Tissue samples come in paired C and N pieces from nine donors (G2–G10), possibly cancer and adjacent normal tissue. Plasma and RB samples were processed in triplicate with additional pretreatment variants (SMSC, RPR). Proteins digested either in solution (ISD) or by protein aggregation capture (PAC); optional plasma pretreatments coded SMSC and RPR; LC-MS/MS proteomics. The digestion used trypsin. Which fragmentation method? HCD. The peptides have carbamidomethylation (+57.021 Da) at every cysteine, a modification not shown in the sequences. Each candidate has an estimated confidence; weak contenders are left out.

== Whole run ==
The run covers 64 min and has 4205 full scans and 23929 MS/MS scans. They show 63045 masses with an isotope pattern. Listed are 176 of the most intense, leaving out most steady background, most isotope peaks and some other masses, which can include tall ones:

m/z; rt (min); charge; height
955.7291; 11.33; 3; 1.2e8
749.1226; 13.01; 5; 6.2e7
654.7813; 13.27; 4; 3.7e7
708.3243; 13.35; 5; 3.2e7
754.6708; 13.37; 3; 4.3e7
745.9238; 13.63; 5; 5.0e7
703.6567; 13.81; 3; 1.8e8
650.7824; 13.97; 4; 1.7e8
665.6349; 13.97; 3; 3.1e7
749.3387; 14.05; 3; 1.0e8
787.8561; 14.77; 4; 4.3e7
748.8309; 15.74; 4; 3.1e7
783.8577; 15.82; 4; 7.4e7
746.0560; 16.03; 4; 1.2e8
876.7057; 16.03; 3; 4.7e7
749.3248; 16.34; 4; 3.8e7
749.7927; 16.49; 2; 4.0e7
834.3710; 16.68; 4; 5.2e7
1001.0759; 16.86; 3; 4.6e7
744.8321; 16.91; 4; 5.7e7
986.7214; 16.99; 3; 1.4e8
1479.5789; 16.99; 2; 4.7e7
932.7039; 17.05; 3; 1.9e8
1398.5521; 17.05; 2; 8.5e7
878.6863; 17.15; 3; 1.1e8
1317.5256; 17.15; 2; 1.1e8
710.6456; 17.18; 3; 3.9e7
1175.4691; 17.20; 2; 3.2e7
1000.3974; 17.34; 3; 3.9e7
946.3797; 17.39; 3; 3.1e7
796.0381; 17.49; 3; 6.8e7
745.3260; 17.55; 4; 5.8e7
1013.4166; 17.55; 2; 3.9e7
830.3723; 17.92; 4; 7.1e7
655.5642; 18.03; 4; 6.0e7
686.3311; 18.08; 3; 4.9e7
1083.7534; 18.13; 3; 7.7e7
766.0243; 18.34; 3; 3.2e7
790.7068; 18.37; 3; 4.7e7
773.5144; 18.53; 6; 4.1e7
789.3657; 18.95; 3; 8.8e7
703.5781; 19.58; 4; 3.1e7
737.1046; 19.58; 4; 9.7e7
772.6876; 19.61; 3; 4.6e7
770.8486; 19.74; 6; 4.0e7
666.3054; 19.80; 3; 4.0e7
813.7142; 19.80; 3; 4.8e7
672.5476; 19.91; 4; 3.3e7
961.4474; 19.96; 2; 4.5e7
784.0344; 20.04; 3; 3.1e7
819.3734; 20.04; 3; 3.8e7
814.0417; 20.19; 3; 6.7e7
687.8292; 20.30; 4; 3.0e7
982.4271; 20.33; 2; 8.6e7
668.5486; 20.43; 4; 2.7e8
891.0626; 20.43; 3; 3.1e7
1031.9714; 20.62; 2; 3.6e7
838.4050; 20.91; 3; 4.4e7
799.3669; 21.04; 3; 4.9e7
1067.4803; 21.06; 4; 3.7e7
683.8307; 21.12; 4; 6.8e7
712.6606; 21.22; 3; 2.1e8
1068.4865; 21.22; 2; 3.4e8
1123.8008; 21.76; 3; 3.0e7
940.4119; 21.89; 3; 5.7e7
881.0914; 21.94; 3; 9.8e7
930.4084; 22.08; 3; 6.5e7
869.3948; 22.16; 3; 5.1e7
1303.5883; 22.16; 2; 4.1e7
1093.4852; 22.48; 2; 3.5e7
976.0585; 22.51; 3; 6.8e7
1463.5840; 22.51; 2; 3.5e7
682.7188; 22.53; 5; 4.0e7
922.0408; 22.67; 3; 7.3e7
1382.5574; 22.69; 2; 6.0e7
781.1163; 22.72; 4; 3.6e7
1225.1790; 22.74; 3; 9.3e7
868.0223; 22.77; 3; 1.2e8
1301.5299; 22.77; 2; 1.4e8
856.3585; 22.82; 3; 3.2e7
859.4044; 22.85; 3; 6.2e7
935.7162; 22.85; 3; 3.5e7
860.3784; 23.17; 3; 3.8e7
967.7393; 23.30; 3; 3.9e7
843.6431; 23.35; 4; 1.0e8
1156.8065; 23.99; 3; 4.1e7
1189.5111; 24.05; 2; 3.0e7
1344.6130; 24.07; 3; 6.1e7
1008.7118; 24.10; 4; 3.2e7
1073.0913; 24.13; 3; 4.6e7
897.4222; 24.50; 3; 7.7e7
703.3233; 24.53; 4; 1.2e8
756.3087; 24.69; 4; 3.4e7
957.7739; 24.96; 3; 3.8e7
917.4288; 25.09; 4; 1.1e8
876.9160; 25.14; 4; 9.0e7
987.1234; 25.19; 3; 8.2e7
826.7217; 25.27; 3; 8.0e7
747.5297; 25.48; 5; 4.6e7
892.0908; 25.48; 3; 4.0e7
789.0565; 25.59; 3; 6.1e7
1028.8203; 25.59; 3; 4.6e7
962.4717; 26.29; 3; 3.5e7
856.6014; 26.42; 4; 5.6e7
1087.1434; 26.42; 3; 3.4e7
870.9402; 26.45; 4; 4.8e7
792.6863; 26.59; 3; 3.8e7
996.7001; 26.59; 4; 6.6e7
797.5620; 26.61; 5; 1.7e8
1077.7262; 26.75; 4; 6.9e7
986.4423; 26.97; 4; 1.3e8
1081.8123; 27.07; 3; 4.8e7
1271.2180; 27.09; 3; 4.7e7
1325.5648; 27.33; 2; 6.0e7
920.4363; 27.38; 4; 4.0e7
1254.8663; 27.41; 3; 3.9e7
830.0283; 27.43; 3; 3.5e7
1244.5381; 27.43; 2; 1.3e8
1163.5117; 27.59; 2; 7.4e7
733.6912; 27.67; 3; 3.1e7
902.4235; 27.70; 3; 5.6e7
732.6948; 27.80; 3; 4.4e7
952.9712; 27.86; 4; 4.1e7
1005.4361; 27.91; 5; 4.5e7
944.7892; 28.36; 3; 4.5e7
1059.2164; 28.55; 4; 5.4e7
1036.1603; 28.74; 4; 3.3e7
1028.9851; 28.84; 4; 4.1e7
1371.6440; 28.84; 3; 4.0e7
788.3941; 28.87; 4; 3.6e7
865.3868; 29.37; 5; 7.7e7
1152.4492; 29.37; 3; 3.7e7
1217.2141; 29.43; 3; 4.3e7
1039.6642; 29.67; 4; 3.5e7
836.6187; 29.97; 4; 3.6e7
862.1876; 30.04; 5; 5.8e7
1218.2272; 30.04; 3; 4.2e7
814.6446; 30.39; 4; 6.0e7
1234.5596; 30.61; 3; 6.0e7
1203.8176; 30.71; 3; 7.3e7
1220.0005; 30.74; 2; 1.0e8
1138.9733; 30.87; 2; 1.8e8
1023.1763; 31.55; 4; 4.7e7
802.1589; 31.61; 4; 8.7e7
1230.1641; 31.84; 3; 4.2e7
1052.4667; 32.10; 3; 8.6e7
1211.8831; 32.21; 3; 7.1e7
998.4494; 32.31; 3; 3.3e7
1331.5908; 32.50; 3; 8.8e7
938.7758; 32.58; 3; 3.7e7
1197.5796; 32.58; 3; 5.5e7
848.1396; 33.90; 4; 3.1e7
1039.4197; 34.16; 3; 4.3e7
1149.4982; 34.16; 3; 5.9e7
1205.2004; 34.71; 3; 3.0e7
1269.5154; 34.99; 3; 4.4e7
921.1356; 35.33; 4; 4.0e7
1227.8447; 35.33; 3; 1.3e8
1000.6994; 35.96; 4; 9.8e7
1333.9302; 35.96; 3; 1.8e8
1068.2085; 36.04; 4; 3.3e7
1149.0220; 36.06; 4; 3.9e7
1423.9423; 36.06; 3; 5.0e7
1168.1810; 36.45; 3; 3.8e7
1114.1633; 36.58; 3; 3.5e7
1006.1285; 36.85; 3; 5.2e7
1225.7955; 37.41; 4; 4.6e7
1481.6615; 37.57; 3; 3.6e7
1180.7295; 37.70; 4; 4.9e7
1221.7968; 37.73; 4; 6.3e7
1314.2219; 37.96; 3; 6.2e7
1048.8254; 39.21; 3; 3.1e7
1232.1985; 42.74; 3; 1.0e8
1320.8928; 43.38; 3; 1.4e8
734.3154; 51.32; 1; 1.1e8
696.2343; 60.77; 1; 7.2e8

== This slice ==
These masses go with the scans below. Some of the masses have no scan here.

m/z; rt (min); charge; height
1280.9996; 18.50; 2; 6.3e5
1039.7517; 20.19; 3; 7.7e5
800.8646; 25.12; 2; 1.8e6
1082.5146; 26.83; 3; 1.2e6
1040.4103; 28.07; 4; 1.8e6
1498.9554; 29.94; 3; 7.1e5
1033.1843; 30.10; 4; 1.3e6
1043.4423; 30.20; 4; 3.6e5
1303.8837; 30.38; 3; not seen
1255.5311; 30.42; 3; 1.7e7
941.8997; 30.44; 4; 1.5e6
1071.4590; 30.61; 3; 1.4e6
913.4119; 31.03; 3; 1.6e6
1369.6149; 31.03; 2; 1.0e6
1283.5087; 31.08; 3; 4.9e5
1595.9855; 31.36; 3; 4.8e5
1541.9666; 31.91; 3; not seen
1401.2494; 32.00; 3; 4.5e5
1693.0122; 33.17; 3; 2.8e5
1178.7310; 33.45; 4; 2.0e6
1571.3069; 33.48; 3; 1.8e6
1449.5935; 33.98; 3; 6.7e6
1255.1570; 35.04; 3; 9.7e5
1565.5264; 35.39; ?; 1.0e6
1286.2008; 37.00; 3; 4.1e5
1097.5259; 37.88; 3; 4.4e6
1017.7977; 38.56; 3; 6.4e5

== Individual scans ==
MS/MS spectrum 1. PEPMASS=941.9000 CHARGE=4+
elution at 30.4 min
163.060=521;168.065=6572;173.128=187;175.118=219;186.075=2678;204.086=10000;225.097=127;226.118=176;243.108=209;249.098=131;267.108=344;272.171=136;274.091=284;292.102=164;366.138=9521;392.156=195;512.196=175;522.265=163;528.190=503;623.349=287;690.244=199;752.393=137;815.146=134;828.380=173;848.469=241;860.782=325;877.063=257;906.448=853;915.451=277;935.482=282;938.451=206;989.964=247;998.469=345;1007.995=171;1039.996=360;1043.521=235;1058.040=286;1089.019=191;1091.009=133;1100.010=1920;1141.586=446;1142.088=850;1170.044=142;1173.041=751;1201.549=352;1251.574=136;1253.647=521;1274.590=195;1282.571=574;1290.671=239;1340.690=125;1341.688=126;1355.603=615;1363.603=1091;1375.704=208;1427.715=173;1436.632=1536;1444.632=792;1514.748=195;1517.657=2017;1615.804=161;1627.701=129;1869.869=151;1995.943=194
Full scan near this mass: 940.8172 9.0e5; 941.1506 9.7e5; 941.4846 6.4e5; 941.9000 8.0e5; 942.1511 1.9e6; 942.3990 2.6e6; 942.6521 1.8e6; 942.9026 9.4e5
Potential peptides:
1) HENTSSSPIQYEFSLTR plus an N-glycan near 1769 Da; its composition is open [probable, 90%]
Annotation: 175.118 = y1; 623.349 = y5; 752.393 = y6; 915.451 = y7; 1043.521 = y8; 522.265 = y8++; 1253.647 = y10; 1340.690 = y11; 1427.715 = y12; 1514.748 = y13; 1615.804 = y14; 267.108 = b2; 249.098 = b2-H2O; 1355.603 = b12-H2O; 168.065 = HexNAc-2H2O oxonium; 186.075 = HexNAc-H2O oxonium; 204.086 = HexNAc oxonium; 366.138 = HexHexNAc oxonium; 512.196 = HexHexNAcFuc oxonium; 528.190 = Hex2HexNAc oxonium; 998.469 = Y0++; 1100.010 = Y1++; 1173.041 = Y1+Fuc++; 1201.549 = Y2++; 1274.590 = Y2+Fuc++; 1282.571 = Y3++; 1363.603 = Y4++; 1444.632 = Y5++; 1995.943 = Y0; 1341.688 = y11 isotope

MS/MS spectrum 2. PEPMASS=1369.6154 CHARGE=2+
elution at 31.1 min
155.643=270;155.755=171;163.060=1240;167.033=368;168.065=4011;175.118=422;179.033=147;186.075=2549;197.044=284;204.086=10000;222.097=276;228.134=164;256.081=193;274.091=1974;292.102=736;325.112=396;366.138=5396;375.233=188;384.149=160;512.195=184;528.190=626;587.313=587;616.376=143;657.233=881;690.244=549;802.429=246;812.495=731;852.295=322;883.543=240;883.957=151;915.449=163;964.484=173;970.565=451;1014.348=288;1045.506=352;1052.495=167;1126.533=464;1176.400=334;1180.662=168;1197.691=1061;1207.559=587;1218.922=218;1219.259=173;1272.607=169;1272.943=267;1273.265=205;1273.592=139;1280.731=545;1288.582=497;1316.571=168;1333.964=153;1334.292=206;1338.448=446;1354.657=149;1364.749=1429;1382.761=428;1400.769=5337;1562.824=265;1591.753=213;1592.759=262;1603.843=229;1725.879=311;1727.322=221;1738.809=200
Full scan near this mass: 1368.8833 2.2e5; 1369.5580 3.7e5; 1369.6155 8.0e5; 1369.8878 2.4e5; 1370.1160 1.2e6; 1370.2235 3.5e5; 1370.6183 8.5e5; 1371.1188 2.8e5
Potential peptides:
1) NLSAPVTLNLR carrying about 1541 Da of N-glycan of unsettled composition [probable, 90%]
Annotation: 175.118 = y1; 616.376 = y5; 812.495 = y7; 970.565 = y9; 228.134 = b2; 168.065 = HexNAc-2H2O oxonium; 186.075 = HexNAc-H2O oxonium; 204.086 = HexNAc oxonium; 366.138 = HexHexNAc oxonium; 528.190 = Hex2HexNAc oxonium; 802.429 = Y2++; 964.484 = Y4++; 1045.506 = Y5++; 1197.691 = Y0; 1400.769 = Y1; 1603.843 = Y2

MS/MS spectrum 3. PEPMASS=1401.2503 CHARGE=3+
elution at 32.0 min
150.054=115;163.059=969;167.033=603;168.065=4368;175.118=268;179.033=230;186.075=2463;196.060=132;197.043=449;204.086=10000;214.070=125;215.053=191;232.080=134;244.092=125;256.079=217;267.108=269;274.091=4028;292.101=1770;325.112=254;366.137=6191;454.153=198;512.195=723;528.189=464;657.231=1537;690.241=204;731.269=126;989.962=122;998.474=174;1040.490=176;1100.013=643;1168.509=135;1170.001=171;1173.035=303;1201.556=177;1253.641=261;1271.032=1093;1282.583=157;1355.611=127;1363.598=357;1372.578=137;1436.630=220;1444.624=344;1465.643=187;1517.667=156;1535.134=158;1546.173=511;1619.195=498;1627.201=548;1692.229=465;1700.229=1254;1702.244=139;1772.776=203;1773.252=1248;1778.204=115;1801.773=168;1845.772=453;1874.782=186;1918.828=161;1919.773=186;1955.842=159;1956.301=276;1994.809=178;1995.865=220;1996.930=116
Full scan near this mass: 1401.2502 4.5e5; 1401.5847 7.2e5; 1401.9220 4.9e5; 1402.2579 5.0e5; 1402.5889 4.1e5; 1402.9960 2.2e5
Potential peptides: no confident match

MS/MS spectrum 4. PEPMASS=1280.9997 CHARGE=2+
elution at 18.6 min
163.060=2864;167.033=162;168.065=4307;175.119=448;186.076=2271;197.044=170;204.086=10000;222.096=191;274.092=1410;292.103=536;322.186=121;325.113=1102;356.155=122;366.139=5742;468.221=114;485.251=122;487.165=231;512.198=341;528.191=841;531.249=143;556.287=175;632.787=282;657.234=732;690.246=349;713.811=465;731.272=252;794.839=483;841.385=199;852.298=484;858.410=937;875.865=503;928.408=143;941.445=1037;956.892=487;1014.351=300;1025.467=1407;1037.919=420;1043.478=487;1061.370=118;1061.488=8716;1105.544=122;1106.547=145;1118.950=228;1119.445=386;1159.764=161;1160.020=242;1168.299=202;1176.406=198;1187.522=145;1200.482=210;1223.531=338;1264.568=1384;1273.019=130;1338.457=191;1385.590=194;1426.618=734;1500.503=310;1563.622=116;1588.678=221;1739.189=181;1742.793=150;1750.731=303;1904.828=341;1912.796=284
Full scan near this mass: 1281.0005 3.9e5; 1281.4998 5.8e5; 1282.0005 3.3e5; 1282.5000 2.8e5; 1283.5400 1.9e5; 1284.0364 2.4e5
Potential peptides:
1) NSTAYFR carrying about 1703 Da of N-glycan of unsettled composition [probable, 90%]
Annotation: 175.119 = y1; 322.186 = y2; 485.251 = y3; 556.287 = y4; 468.221 = y3-NH3; 356.155 = b4-H2O; 168.065 = HexNAc-2H2O oxonium; 186.076 = HexNAc-H2O oxonium; 204.086 = HexNAc oxonium; 366.139 = HexHexNAc oxonium; 528.191 = Hex2HexNAc oxonium; 531.249 = Y1++; 632.787 = Y2++; 713.811 = Y3++; 794.839 = Y4++; 858.410 = Y0; 875.865 = Y5++; 1061.488 = Y1; 1264.568 = Y2; 1426.618 = Y3; 1588.678 = Y4; 1750.731 = Y5

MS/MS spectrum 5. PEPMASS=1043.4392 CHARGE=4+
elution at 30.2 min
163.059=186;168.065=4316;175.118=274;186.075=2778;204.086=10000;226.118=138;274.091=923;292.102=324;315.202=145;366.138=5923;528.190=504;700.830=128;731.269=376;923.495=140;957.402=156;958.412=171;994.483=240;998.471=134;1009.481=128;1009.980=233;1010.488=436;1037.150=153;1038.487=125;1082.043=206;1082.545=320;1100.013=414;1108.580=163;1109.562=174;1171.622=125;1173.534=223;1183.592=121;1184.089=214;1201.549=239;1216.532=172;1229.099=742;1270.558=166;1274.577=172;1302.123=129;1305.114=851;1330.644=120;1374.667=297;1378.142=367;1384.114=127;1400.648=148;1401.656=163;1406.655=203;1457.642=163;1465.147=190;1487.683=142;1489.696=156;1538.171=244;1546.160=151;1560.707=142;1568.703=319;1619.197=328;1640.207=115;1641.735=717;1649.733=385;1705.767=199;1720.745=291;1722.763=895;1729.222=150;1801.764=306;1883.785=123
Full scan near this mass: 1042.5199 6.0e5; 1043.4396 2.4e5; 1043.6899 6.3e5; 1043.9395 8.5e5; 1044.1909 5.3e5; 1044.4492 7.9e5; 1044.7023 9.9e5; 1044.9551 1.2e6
Potential peptides: unidentified

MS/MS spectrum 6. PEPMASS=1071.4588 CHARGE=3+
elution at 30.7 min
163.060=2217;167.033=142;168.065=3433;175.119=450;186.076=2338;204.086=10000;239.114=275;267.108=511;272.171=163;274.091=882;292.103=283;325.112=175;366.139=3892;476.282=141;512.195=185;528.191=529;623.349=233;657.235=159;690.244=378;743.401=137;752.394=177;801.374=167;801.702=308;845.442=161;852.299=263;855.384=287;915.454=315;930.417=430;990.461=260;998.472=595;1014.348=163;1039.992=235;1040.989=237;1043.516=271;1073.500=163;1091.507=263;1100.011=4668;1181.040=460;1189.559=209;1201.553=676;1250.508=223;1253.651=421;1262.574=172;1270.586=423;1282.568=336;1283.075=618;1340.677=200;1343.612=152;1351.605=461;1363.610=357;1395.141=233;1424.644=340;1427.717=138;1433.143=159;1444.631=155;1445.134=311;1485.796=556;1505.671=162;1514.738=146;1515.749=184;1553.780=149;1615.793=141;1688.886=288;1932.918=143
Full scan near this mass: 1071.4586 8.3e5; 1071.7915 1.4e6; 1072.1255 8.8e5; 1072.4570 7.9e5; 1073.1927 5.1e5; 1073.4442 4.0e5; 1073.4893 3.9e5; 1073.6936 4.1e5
Potential peptides:
1) HENTSSSPIQYEFSLTR with an N-glycan of about 1216 Da, composition not settled [probable, 90%]
Annotation: 175.119 = y1; 476.282 = y4; 623.349 = y5; 752.394 = y6; 915.454 = y7; 1043.516 = y8; 1253.651 = y10; 1340.677 = y11; 1427.717 = y12; 1514.738 = y13; 1615.793 = y14; 267.108 = b2; 239.114 = a2; 168.065 = HexNAc-2H2O oxonium; 186.076 = HexNAc-H2O oxonium; 204.086 = HexNAc oxonium; 366.139 = HexHexNAc oxonium; 528.191 = Hex2HexNAc oxonium; 801.374 = Y2+++; 855.384 = Y3+++; 998.472 = Y0++; 1100.011 = Y1++; 1201.553 = Y2++; 1282.568 = Y3++; 1363.610 = Y4++; 1444.631 = Y5++; 801.702 = Y2+++ isotope; 1283.075 = Y3++ isotope; 1445.134 = Y5++ isotope; 1515.749 = y13 isotope

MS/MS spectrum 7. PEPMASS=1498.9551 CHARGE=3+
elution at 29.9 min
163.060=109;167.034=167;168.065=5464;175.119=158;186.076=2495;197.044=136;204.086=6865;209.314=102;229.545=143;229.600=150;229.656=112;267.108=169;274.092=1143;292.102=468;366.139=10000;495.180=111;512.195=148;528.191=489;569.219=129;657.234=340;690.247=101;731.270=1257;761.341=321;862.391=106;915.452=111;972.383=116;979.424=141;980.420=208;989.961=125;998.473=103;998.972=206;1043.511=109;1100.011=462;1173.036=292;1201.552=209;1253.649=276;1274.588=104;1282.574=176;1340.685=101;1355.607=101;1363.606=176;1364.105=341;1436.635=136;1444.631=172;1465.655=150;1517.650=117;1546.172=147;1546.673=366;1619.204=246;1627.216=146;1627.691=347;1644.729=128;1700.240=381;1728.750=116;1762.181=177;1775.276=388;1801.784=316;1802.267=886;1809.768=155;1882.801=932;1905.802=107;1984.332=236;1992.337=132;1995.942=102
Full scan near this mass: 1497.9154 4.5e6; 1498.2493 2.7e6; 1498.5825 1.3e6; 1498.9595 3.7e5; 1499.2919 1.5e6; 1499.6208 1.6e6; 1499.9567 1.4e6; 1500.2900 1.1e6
Potential peptides:
1) HENTSSSPIQYEFSLTR, glycosylated (about 2499 Da of glycan, composition uncertain) [probable, 90%]
Annotation: 175.119 = y1; 915.452 = y7; 1043.511 = y8; 1253.649 = y10; 1340.685 = y11; 267.108 = b2; 168.065 = HexNAc-2H2O oxonium; 186.076 = HexNAc-H2O oxonium; 204.086 = HexNAc oxonium; 366.139 = HexHexNAc oxonium; 512.195 = HexHexNAcFuc oxonium; 528.191 = Hex2HexNAc oxonium; 998.473 = Y0++; 1100.011 = Y1++; 1173.036 = Y1+Fuc++; 1201.552 = Y2++; 1274.588 = Y2+Fuc++; 1282.574 = Y3++; 1363.606 = Y4++; 1444.631 = Y5++; 1995.942 = Y0; 998.972 = Y0++ isotope; 1364.105 = Y4++ isotope

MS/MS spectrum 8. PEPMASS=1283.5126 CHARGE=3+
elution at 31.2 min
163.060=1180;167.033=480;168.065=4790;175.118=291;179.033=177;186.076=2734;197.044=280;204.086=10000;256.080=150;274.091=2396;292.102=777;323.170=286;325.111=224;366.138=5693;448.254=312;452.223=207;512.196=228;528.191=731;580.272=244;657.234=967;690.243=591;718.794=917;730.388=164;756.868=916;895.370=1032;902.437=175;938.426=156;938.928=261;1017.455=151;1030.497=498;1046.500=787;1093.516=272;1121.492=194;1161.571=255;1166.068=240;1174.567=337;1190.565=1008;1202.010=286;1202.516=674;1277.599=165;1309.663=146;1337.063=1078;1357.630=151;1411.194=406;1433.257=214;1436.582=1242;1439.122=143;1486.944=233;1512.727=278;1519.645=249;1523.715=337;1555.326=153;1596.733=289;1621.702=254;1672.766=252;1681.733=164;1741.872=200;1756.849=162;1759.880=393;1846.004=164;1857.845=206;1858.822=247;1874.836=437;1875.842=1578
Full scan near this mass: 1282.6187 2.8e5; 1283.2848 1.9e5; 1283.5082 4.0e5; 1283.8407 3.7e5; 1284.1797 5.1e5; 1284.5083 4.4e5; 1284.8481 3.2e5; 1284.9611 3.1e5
Potential peptides: not identified

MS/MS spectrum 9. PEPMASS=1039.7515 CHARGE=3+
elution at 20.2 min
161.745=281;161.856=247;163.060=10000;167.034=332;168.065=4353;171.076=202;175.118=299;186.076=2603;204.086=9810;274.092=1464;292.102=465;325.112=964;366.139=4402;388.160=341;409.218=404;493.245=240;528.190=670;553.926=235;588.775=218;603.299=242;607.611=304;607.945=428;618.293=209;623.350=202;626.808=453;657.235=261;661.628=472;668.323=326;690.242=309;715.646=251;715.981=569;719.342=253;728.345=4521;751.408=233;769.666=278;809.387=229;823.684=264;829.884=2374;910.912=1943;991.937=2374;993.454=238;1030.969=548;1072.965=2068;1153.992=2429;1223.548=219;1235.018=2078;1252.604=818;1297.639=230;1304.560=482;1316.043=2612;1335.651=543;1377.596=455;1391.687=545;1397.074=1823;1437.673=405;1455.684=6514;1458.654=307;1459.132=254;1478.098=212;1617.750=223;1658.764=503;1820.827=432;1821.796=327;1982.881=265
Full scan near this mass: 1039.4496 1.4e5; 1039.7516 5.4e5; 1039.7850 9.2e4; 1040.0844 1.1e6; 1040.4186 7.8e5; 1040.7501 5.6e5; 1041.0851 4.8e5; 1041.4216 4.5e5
Potential peptides:
1) SYHNQTISFR, glycosylated (about 1865 Da of glycan, composition uncertain) [probable, 90%]
Annotation: 175.118 = y1; 409.218 = y3; 623.350 = y5; 751.408 = y6; 388.160 = b3; 493.245 = y8-NH3++; 168.065 = HexNAc-2H2O oxonium; 186.076 = HexNAc-H2O oxonium; 204.086 = HexNAc oxonium; 366.139 = HexHexNAc oxonium; 528.190 = Hex2HexNAc oxonium; 607.611 = Y3+++; 626.808 = Y0++; 661.628 = Y4+++; 715.646 = Y5+++; 728.345 = Y1++; 829.884 = Y2++; 910.912 = Y3++; 991.937 = Y4++; 1072.965 = Y5++; 1252.604 = Y0; 1455.684 = Y1; 1658.764 = Y2; 1820.827 = Y3; 1982.881 = Y4; 607.945 = Y3+++ isotope; 715.981 = Y5+++ isotope

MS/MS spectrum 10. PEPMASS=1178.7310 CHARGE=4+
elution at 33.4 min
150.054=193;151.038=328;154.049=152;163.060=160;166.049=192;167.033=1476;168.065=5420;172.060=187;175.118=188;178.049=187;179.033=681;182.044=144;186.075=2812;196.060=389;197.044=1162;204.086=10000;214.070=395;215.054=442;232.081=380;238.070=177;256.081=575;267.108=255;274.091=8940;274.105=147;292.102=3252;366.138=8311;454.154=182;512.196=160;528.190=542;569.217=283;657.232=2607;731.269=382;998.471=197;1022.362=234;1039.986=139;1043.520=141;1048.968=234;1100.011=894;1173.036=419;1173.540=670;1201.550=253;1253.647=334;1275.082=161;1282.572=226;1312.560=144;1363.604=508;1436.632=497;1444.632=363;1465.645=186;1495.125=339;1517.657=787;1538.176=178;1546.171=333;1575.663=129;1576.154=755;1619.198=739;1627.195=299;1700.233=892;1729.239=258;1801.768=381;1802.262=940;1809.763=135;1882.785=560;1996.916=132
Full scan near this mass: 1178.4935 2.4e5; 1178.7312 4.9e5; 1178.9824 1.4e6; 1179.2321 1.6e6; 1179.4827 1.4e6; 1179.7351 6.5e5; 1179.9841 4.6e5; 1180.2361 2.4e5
Potential peptides:
1) HEN[Glycan:HexNAc5Hex6Fuc1NeuAc2]TSSSPIQYEFSLTR [probable, 90%]
Annotation: 175.118 = y1; 1043.520 = y8; 1253.647 = y10; 267.108 = b2; 168.065 = HexNAc-2H2O oxonium; 186.075 = HexNAc-H2O oxonium; 204.086 = HexNAc oxonium; 274.091 = NeuAc-H2O oxonium; 292.102 = NeuAc oxonium; 366.138 = HexHexNAc oxonium; 512.196 = HexHexNAcFuc oxonium; 528.190 = Hex2HexNAc oxonium; 657.232 = HexHexNAcNeuAc oxonium; 998.471 = Y0++; 1100.011 = Y1++; 1173.036 = Y1+Fuc++; 1201.550 = Y2++; 1282.572 = Y3++; 1363.604 = Y4++; 1444.632 = Y5++; 1173.540 = Y1+Fuc++ isotope

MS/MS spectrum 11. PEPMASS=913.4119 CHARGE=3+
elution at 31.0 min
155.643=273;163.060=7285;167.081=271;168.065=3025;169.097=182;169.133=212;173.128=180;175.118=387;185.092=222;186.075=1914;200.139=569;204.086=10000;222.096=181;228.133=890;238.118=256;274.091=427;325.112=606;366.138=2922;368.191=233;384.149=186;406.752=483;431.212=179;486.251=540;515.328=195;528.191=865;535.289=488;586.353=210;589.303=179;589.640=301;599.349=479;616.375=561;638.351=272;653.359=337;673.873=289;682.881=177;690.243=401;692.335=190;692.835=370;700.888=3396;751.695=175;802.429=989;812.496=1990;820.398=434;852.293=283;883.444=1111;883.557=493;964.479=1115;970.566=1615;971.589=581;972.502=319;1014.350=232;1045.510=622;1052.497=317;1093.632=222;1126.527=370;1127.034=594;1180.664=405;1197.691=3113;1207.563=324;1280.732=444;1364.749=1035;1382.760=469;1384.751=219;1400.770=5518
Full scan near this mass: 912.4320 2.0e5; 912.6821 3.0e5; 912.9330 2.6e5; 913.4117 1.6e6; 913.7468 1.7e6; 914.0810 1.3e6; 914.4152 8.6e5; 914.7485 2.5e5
Potential peptides:
1) NLSAPVTLNLR, glycosylated (about 1541 Da of glycan, composition uncertain) [probable, 90%]
Annotation: 175.118 = y1; 515.328 = y4; 616.375 = y5; 812.496 = y7; 406.752 = y7++; 970.566 = y9; 228.133 = b2; 599.349 = y5-NH3; 368.191 = b4-H2O; 200.139 = a2; 168.065 = HexNAc-2H2O oxonium; 186.075 = HexNAc-H2O oxonium; 204.086 = HexNAc oxonium; 366.138 = HexHexNAc oxonium; 528.191 = Hex2HexNAc oxonium; 535.289 = Y2+++; 589.303 = Y3+++; 700.888 = Y1++; 802.429 = Y2++; 964.479 = Y4++; 1045.510 = Y5++; 1197.691 = Y0; 1400.770 = Y1; 169.097 = int AP; 589.640 = Y3+++ isotope

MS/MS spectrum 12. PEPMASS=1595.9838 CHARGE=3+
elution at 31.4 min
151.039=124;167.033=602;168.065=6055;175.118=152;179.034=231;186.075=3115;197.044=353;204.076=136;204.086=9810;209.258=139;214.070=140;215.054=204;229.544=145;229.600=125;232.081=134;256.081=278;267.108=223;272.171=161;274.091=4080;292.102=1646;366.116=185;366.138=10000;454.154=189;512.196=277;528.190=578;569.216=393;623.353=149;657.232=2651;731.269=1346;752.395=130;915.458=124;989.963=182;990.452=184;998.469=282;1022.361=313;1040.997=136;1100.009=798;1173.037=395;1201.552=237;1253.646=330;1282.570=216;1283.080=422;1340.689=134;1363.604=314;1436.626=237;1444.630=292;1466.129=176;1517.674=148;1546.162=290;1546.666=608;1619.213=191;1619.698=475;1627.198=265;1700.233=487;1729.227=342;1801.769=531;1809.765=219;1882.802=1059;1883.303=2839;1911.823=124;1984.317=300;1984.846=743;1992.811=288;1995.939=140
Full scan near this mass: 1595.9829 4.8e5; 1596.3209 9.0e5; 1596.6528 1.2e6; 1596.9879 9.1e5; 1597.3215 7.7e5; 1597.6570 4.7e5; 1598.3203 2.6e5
Potential peptides:
1) HEN[Glycan:HexNAc6Hex7Fuc1NeuAc1]TSSSPIQYEFSLTR [probable, 90%]
Annotation: 175.118 = y1; 623.353 = y5; 752.395 = y6; 915.458 = y7; 1253.646 = y10; 1340.689 = y11; 267.108 = b2; 168.065 = HexNAc-2H2O oxonium; 186.075 = HexNAc-H2O oxonium; 204.086 = HexNAc oxonium; 274.091 = NeuAc-H2O oxonium; 292.102 = NeuAc oxonium; 366.138 = HexHexNAc oxonium; 512.196 = HexHexNAcFuc oxonium; 528.190 = Hex2HexNAc oxonium; 657.232 = HexHexNAcNeuAc oxonium; 998.469 = Y0++; 1100.009 = Y1++; 1173.037 = Y1+Fuc++; 1201.552 = Y2++; 1282.570 = Y3++; 1363.604 = Y4++; 1444.630 = Y5++; 1995.939 = Y0; 1283.080 = Y3++ isotope

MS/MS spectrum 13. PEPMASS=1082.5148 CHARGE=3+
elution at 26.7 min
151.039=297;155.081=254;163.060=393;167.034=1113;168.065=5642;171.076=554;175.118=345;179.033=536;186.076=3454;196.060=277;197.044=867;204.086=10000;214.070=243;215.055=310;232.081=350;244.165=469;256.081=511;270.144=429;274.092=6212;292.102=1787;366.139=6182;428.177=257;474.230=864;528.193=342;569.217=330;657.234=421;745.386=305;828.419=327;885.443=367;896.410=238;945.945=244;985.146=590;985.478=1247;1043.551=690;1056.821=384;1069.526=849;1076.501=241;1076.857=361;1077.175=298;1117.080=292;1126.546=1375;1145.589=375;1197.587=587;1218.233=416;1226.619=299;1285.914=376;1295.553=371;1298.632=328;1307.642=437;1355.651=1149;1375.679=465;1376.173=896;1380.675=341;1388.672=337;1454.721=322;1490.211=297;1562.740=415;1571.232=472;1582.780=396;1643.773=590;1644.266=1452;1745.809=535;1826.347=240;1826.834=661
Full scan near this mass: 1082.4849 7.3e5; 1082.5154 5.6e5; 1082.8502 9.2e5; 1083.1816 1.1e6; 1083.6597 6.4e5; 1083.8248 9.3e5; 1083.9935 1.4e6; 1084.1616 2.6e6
Potential peptides:
1) GP[Oxidation]SGP[Oxidation]P[Oxidation]GPDGNKGEP[Oxidation]GVVGAVGTAGPSGPSGLP[Oxidation]GER [unlikely, 30%]
Annotation: 175.118 = y1; 474.230 = y4; 828.419 = y8; 885.443 = y9; 1069.526 = y11; 1126.546 = y12; 1197.587 = y13; 1298.632 = y14; 1355.651 = y15; 1454.721 = y16; 1582.780 = y18; 171.076 = b2; 428.177 = b5; 1295.553 = b14; 896.410 = b20++; 945.945 = b21++; 1076.501 = parent-H2O+++

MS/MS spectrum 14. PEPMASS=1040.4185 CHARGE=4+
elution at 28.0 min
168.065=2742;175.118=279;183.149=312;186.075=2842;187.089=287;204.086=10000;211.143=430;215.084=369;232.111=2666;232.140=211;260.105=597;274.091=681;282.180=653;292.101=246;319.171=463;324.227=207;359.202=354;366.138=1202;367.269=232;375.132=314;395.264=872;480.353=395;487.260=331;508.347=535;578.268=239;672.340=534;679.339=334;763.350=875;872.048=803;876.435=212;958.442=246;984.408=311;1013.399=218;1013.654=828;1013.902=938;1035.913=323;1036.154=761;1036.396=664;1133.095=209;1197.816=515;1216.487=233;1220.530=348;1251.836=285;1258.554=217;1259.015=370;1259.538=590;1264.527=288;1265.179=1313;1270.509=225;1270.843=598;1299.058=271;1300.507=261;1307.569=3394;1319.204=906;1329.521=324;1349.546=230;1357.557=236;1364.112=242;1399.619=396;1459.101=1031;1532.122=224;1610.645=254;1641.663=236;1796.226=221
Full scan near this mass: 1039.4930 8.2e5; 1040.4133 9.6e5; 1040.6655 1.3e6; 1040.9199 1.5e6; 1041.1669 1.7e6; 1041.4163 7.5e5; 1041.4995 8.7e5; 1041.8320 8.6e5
Potential peptides:
1) CAPNFWNLTSGHGCQPCACHPSR, glycosylated (about 1445 Da of glycan, composition uncertain) [probable, 90%]
Annotation: 175.118 = y1; 359.202 = y3; 984.408 = y8; 1329.521 = y11; 1610.645 = y14; 1270.509 = b22++; 168.065 = HexNAc-2H2O oxonium; 186.075 = HexNAc-H2O oxonium; 204.086 = HexNAc oxonium; 366.138 = HexHexNAc oxonium; 1357.557 = Y0++; 1459.101 = Y1++; 1532.122 = Y1+Fuc++; 1641.663 = Y3++

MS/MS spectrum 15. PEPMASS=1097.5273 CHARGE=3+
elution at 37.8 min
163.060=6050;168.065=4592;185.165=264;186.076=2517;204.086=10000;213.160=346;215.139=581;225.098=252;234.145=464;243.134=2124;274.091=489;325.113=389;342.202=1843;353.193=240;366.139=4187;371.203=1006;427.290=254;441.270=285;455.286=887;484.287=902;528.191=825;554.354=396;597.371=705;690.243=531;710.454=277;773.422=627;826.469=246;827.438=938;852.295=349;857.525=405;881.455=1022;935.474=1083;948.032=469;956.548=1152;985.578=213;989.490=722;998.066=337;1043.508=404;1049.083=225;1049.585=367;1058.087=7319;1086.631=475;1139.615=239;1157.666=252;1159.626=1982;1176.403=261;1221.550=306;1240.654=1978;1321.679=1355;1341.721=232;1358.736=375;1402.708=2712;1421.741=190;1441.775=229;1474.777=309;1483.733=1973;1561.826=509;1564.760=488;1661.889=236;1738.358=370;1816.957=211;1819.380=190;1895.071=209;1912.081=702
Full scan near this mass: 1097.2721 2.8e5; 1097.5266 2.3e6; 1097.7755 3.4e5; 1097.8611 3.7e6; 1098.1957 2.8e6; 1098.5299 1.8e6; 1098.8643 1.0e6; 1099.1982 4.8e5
Potential peptides:
1) IEVLVSNATQFIILHSK carrying about 1378 Da of N-glycan of unsettled composition [probable, 90%]
Annotation: 234.145 = y2; 371.203 = y3; 484.287 = y4; 597.371 = y5; 710.454 = y6; 857.525 = y7; 985.578 = y8; 1086.631 = y9; 1157.666 = y10; 1358.736 = y12; 243.134 = b2; 342.202 = b3; 455.286 = b4; 554.354 = b5; 826.469 = b8; 353.193 = y3-H2O; 1341.721 = y12-NH3; 215.139 = a2; 427.290 = a4; 168.065 = HexNAc-2H2O oxonium; 186.076 = HexNAc-H2O oxonium; 204.086 = HexNAc oxonium; 366.139 = HexHexNAc oxonium; 528.191 = Hex2HexNAc oxonium; 773.422 = Y2+++; 827.438 = Y3+++; 881.455 = Y4+++; 935.474 = Y5+++; 956.548 = Y0++; 1058.087 = Y1++; 1159.626 = Y2++; 1240.654 = Y3++; 1321.679 = Y4++; 1402.708 = Y5++; 1912.081 = Y0; 185.165 = int VL-CO; 213.160 = int VL; 225.098 = int HS; 441.270 = int EVLV

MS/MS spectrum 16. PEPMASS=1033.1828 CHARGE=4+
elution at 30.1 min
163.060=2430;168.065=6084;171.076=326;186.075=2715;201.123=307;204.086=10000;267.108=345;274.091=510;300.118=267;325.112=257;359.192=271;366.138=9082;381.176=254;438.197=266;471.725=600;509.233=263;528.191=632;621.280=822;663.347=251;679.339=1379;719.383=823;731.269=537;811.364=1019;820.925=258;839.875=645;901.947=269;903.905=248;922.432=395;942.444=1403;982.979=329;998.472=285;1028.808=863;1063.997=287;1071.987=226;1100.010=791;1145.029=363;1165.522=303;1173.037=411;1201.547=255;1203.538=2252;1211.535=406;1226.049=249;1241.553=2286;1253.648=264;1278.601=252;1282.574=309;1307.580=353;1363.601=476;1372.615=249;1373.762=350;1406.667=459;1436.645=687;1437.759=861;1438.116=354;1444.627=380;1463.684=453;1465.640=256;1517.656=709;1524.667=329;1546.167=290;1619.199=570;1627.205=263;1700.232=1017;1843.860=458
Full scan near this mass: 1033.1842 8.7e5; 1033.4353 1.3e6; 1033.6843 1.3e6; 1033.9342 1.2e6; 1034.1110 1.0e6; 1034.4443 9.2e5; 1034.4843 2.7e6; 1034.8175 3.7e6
Potential peptides: no reliable match

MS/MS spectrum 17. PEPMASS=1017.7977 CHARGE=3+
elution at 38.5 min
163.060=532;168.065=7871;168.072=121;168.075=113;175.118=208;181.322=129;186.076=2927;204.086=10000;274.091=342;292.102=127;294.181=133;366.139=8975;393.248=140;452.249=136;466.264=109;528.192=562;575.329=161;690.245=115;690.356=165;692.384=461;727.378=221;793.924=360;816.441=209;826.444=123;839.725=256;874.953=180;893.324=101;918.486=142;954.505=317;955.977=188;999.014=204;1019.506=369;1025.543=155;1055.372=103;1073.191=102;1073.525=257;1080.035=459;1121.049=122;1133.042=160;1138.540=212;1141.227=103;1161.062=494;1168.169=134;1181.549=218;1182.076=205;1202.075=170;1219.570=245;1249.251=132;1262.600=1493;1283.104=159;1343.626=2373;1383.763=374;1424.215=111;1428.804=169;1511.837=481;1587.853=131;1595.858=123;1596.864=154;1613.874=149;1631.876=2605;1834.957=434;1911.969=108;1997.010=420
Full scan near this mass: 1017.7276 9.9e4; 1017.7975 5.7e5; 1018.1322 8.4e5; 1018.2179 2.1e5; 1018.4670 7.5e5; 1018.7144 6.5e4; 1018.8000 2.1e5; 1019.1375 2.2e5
Potential peptides: unidentified

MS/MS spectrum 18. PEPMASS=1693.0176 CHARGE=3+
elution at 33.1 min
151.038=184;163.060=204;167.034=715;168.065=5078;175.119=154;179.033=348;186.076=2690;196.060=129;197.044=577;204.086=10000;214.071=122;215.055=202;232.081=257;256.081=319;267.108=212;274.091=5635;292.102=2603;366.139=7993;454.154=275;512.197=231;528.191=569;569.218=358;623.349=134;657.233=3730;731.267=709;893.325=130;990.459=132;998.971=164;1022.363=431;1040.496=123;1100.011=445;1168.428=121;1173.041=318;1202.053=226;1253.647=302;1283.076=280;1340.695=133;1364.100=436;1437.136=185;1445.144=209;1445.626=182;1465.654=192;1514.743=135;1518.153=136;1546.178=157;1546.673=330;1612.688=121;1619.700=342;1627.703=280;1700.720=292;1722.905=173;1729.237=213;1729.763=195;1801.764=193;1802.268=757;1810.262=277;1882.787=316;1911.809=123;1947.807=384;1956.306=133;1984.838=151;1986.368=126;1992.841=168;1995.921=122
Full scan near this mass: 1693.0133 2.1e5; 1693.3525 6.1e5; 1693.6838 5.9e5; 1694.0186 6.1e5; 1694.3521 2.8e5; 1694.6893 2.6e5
Potential peptides:
1) HEN[Glycan:HexNAc6Hex7Fuc1NeuAc2]TSSSPIQYEFSLTR [probable, 90%]
Annotation: 175.119 = y1; 623.349 = y5; 1253.647 = y10; 1514.743 = y13; 267.108 = b2; 168.065 = HexNAc-2H2O oxonium; 186.076 = HexNAc-H2O oxonium; 204.086 = HexNAc oxonium; 274.091 = NeuAc-H2O oxonium; 292.102 = NeuAc oxonium; 366.139 = HexHexNAc oxonium; 512.197 = HexHexNAcFuc oxonium; 528.191 = Hex2HexNAc oxonium; 657.233 = HexHexNAcNeuAc oxonium; 1100.011 = Y1++; 1173.041 = Y1+Fuc++; 1995.921 = Y0

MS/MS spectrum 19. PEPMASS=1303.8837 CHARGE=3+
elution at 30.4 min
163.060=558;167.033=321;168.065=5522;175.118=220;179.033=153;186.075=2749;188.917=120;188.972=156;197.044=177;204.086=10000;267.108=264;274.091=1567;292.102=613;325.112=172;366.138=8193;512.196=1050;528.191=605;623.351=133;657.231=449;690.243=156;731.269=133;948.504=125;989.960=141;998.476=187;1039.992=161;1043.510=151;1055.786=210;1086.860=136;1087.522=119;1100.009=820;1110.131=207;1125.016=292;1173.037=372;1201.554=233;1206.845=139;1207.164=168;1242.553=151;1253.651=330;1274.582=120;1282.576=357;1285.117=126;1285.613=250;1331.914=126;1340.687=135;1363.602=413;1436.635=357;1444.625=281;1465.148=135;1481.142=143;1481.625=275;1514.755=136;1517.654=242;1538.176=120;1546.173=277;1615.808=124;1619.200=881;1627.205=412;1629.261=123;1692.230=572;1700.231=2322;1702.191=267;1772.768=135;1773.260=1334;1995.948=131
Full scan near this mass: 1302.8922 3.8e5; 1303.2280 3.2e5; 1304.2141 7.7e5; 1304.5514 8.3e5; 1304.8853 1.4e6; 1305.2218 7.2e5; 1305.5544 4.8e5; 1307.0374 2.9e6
Potential peptides:
1) HENTSSSPIQYEFSLTR, glycosylated (about 1914 Da of glycan, composition uncertain) [probable, 90%]
Annotation: 175.118 = y1; 623.351 = y5; 1043.510 = y8; 1253.651 = y10; 1340.687 = y11; 1514.755 = y13; 1615.808 = y14; 267.108 = b2; 168.065 = HexNAc-2H2O oxonium; 186.075 = HexNAc-H2O oxonium; 204.086 = HexNAc oxonium; 274.091 = NeuAc-H2O oxonium; 292.102 = NeuAc oxonium; 366.138 = HexHexNAc oxonium; 528.191 = Hex2HexNAc oxonium; 657.231 = HexHexNAcNeuAc oxonium; 998.476 = Y0++; 1100.009 = Y1++; 1201.554 = Y2++; 1282.576 = Y3++; 1363.602 = Y4++; 1444.625 = Y5++; 1995.948 = Y0

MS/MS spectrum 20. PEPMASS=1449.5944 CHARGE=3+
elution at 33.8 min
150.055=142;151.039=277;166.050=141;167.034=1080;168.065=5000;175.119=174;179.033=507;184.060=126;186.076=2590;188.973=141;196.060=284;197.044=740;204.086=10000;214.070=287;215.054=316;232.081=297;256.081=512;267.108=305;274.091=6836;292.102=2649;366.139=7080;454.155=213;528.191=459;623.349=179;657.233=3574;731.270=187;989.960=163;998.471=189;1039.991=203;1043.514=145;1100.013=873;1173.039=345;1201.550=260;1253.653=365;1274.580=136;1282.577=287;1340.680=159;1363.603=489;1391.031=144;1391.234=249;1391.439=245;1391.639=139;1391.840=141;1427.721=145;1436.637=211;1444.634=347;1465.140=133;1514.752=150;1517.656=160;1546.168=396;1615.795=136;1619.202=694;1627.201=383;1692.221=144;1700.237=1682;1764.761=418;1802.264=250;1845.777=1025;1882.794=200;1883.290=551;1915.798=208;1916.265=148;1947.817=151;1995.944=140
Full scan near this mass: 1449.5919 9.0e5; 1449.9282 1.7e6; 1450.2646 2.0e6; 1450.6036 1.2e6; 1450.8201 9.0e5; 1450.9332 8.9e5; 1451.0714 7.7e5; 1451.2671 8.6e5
Potential peptides:
1) HEN[Glycan:HexNAc4Hex5Fuc1NeuAc2]TSSSPIQYEFSLTR [probable, 90%]
Annotation: 175.119 = y1; 623.349 = y5; 1043.514 = y8; 1253.653 = y10; 1340.680 = y11; 1427.721 = y12; 1514.752 = y13; 1615.795 = y14; 267.108 = b2; 168.065 = HexNAc-2H2O oxonium; 186.076 = HexNAc-H2O oxonium; 204.086 = HexNAc oxonium; 274.091 = NeuAc-H2O oxonium; 292.102 = NeuAc oxonium; 366.139 = HexHexNAc oxonium; 528.191 = Hex2HexNAc oxonium; 657.233 = HexHexNAcNeuAc oxonium; 998.471 = Y0++; 1100.013 = Y1++; 1173.039 = Y1+Fuc++; 1201.550 = Y2++; 1274.580 = Y2+Fuc++; 1282.577 = Y3++; 1363.603 = Y4++; 1444.634 = Y5++; 1995.944 = Y0

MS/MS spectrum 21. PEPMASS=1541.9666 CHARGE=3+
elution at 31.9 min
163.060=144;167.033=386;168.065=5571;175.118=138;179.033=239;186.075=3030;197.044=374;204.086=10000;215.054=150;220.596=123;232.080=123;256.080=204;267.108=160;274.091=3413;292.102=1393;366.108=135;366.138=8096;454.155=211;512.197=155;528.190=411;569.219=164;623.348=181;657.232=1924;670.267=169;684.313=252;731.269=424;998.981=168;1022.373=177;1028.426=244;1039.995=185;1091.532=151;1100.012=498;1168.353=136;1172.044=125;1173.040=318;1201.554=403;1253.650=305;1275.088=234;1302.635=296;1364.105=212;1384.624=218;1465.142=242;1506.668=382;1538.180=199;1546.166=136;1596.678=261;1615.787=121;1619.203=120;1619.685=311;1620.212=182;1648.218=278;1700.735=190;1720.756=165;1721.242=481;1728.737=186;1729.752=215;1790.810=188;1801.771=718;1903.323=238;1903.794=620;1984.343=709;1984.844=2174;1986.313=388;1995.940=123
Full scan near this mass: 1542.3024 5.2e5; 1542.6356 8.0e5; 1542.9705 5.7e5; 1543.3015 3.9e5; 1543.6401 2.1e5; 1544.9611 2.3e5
Potential peptides:
1) HEN[Glycan:HexNAc6Hex6Fuc1NeuAc1]TSSSPIQYEFSLTR [probable, 90%]
Annotation: 175.118 = y1; 623.348 = y5; 1253.650 = y10; 1615.787 = y14; 267.108 = b2; 1720.756 = b15; 168.065 = HexNAc-2H2O oxonium; 186.075 = HexNAc-H2O oxonium; 204.086 = HexNAc oxonium; 274.091 = NeuAc-H2O oxonium; 292.102 = NeuAc oxonium; 366.138 = HexHexNAc oxonium; 512.197 = HexHexNAcFuc oxonium; 528.190 = Hex2HexNAc oxonium; 657.232 = HexHexNAcNeuAc oxonium; 1100.012 = Y1++; 1173.040 = Y1+Fuc++; 1201.554 = Y2++; 1995.940 = Y0

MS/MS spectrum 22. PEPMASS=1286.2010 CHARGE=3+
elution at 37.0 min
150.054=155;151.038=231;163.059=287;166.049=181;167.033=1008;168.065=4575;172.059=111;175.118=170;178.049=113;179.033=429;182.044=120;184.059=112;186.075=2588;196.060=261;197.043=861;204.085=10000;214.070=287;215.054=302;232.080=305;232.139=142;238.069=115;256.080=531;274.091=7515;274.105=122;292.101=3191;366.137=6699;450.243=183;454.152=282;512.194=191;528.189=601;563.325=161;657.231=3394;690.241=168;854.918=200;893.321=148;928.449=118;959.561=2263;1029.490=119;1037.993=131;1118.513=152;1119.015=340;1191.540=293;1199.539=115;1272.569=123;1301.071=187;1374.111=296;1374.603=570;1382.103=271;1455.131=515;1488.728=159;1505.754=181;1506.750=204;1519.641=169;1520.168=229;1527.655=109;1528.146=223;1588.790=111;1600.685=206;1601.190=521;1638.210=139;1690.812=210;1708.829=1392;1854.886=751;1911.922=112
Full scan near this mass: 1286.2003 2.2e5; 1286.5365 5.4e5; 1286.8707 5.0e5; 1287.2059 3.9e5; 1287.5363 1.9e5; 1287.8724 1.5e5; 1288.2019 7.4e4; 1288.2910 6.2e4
Potential peptides:
1) EN[Glycan:HexNAc4Hex5Fuc1NeuAc2]TSDPSLVIAFGR [probable, 90%]
Annotation: 175.118 = y1; 232.139 = y2; 450.243 = y4; 563.325 = y5; 959.561 = y9; 168.065 = HexNAc-2H2O oxonium; 186.075 = HexNAc-H2O oxonium; 204.085 = HexNAc oxonium; 274.091 = NeuAc-H2O oxonium; 292.101 = NeuAc oxonium; 366.137 = HexHexNAc oxonium; 512.194 = HexHexNAcFuc oxonium; 528.189 = Hex2HexNAc oxonium; 657.231 = HexHexNAcNeuAc oxonium; 854.918 = Y1++; 1029.490 = Y2+Fuc++; 1118.513 = Y4++; 1199.539 = Y5++; 1505.754 = Y0; 1708.829 = Y1; 1854.886 = Y1+Fuc; 1119.015 = Y4++ isotope; 1506.750 = Y0 isotope

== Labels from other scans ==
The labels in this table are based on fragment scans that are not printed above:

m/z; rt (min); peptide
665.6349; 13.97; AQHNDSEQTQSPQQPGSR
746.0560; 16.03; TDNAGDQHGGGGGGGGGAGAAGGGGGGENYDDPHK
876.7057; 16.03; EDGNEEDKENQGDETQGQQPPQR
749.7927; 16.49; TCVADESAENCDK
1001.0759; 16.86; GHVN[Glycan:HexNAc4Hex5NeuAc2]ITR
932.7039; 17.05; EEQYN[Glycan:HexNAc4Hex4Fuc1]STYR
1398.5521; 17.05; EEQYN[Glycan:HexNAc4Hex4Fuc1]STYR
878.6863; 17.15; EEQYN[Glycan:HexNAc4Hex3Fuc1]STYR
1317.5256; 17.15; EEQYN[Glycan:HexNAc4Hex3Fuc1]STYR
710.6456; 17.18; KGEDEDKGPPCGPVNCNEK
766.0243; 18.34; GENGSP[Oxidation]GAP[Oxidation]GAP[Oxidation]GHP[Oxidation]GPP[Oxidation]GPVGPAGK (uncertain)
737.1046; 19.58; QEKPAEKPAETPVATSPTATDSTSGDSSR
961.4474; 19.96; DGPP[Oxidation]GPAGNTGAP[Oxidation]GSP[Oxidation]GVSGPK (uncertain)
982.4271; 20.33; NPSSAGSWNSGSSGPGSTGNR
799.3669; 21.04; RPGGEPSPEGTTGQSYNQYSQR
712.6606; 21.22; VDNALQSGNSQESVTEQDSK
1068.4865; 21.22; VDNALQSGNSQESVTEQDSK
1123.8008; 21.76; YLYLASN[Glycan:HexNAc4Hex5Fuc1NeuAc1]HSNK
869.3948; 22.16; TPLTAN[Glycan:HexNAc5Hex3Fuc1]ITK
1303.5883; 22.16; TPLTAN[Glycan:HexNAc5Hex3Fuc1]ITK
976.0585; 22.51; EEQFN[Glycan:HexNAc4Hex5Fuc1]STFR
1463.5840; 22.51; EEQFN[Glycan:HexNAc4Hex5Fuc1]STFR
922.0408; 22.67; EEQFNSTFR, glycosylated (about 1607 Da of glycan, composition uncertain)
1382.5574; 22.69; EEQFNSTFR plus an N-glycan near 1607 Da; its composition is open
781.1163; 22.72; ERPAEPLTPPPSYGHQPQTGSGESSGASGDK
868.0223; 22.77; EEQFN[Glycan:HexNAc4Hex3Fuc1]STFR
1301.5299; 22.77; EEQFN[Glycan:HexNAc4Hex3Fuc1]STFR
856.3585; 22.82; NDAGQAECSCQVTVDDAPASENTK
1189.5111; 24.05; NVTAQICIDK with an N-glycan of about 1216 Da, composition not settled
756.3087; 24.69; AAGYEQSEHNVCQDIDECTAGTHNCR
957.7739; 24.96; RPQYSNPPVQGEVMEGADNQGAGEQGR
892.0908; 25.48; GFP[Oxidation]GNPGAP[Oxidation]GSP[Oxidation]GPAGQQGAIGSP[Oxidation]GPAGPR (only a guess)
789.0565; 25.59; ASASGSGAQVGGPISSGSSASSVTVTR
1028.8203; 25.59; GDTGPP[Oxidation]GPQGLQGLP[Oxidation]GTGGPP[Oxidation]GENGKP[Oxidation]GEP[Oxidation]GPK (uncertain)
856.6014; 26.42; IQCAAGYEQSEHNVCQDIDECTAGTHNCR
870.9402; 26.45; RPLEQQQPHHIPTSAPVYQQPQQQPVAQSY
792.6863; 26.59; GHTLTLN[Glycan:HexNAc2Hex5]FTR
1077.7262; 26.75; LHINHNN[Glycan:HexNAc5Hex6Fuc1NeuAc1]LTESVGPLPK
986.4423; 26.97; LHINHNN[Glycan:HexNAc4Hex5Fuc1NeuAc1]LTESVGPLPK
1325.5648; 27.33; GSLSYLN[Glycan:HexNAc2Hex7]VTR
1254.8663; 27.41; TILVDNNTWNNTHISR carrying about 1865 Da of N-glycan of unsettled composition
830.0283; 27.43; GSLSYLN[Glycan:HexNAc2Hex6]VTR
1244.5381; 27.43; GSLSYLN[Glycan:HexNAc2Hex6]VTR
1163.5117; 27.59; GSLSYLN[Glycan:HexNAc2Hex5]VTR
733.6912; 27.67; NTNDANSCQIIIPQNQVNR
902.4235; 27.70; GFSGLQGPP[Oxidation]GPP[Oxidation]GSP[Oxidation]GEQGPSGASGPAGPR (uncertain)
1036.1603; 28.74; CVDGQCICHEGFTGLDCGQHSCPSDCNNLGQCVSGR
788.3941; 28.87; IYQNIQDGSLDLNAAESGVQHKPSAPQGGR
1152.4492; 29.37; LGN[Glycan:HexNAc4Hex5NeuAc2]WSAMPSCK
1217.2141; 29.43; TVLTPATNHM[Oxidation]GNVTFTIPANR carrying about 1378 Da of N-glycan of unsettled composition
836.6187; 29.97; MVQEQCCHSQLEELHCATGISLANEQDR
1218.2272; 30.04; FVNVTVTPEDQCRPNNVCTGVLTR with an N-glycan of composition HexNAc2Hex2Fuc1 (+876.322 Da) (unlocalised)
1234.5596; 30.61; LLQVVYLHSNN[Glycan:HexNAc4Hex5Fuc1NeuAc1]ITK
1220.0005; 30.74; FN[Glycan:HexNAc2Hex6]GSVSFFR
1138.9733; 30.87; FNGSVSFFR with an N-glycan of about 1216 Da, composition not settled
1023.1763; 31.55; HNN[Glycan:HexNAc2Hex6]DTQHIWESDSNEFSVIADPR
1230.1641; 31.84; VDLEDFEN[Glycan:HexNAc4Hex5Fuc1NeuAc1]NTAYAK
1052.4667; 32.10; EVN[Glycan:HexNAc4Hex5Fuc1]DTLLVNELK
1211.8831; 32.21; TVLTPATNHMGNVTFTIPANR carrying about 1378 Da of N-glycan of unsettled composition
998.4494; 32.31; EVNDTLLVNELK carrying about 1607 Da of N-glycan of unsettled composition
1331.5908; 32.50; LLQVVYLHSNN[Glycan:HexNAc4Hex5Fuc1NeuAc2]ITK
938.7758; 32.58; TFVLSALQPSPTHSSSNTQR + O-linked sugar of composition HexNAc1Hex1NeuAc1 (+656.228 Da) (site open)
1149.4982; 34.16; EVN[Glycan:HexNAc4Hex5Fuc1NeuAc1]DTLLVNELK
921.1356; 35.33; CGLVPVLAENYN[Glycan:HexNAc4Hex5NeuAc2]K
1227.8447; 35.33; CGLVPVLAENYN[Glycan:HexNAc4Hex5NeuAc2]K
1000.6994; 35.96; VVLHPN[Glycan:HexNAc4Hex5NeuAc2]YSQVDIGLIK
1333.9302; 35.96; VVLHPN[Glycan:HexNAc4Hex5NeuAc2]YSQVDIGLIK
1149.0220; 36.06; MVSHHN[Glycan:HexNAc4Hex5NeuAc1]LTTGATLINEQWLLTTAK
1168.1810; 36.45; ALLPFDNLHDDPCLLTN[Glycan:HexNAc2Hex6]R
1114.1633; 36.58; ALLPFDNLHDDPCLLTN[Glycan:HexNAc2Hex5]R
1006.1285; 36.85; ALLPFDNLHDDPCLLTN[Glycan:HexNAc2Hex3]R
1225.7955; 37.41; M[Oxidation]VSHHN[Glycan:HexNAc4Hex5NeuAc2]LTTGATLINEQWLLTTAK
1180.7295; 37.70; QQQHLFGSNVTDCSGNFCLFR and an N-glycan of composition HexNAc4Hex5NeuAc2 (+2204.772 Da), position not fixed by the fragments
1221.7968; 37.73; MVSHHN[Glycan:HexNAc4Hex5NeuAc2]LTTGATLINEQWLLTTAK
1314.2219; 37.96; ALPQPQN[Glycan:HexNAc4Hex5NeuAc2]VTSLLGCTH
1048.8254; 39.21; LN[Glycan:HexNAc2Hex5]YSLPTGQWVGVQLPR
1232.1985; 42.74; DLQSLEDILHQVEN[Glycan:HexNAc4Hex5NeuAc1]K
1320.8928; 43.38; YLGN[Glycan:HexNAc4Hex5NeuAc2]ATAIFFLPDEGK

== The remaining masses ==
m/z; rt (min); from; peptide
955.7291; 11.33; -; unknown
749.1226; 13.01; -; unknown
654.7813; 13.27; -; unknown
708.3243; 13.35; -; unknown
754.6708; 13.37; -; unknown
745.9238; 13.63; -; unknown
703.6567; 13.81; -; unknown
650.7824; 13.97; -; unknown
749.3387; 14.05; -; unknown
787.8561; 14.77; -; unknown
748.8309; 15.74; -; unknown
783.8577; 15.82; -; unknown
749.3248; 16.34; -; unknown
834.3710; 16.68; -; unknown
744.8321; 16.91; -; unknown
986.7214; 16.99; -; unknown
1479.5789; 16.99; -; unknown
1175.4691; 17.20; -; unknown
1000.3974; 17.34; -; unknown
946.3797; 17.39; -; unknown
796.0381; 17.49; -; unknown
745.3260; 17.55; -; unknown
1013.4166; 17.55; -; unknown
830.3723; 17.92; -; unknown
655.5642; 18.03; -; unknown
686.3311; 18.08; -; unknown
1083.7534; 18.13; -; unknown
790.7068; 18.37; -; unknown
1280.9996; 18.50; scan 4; NSTAYFR plus an N-glycan near 1703 Da; its composition is open
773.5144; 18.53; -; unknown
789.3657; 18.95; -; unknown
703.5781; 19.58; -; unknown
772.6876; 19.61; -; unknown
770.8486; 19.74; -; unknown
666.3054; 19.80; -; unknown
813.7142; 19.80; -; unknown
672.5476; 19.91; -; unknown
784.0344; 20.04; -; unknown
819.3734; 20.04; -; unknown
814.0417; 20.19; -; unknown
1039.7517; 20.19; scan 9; SYHNQTISFR with an N-glycan of about 1865 Da, composition not settled
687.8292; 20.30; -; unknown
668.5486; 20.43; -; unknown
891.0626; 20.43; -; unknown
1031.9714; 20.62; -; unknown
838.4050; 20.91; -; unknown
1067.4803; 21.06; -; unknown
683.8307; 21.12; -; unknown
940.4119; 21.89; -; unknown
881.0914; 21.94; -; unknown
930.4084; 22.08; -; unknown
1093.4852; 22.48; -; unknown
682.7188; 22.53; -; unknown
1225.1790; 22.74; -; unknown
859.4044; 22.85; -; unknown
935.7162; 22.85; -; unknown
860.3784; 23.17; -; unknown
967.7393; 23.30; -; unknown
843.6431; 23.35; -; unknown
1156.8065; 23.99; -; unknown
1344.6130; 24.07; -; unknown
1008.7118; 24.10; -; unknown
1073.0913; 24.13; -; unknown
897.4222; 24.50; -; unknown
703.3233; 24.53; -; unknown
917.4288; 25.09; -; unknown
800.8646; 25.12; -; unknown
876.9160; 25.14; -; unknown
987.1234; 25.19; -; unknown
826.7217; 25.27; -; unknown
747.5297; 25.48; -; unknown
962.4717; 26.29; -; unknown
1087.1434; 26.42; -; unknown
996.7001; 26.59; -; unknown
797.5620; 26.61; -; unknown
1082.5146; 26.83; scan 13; GP[Oxidation]SGP[Oxidation]P[Oxidation]GPDGNKGEP[Oxidation]GVVGAVGTAGPSGPSGLP[Oxidation]GER (only a guess)
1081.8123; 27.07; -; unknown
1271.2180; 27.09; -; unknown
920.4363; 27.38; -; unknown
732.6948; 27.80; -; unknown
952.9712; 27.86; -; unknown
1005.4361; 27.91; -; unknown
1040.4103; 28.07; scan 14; CAPNFWNLTSGHGCQPCACHPSR, glycosylated (about 1445 Da of glycan, composition uncertain)
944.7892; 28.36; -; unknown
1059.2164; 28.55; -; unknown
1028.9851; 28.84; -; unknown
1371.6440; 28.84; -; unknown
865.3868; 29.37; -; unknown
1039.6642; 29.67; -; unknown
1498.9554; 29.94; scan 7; HENTSSSPIQYEFSLTR with an N-glycan of about 2499 Da, composition not settled
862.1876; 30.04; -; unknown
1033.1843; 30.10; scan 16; unknown
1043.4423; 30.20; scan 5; unknown
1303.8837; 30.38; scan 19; HENTSSSPIQYEFSLTR, glycosylated (about 1914 Da of glycan, composition uncertain)
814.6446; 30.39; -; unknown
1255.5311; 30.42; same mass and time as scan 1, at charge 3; HENTSSSPIQYEFSLTR carrying about 1769 Da of N-glycan of unsettled composition
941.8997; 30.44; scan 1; HENTSSSPIQYEFSLTR carrying about 1769 Da of N-glycan of unsettled composition
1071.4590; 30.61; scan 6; HENTSSSPIQYEFSLTR carrying about 1216 Da of N-glycan of unsettled composition
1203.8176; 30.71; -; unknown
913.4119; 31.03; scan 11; NLSAPVTLNLR plus an N-glycan near 1541 Da; its composition is open
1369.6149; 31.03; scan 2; NLSAPVTLNLR, glycosylated (about 1541 Da of glycan, composition uncertain)
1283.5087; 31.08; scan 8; unknown
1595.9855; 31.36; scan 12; HEN[Glycan:HexNAc6Hex7Fuc1NeuAc1]TSSSPIQYEFSLTR
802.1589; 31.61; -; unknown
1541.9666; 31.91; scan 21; HEN[Glycan:HexNAc6Hex6Fuc1NeuAc1]TSSSPIQYEFSLTR
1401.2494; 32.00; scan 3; unknown
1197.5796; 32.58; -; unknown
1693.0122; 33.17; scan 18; HEN[Glycan:HexNAc6Hex7Fuc1NeuAc2]TSSSPIQYEFSLTR
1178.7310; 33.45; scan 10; HEN[Glycan:HexNAc5Hex6Fuc1NeuAc2]TSSSPIQYEFSLTR
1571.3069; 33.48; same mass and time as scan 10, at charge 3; HEN[Glycan:HexNAc5Hex6Fuc1NeuAc2]TSSSPIQYEFSLTR
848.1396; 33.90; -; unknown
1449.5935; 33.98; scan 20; HEN[Glycan:HexNAc4Hex5Fuc1NeuAc2]TSSSPIQYEFSLTR
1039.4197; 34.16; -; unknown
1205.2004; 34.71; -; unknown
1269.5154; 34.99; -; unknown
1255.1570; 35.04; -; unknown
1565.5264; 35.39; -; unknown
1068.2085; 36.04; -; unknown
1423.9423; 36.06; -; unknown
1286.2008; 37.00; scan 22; EN[Glycan:HexNAc4Hex5Fuc1NeuAc2]TSDPSLVIAFGR
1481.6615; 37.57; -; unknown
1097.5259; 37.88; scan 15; IEVLVSNATQFIILHSK carrying about 1378 Da of N-glycan of unsettled composition
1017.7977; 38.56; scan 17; unknown
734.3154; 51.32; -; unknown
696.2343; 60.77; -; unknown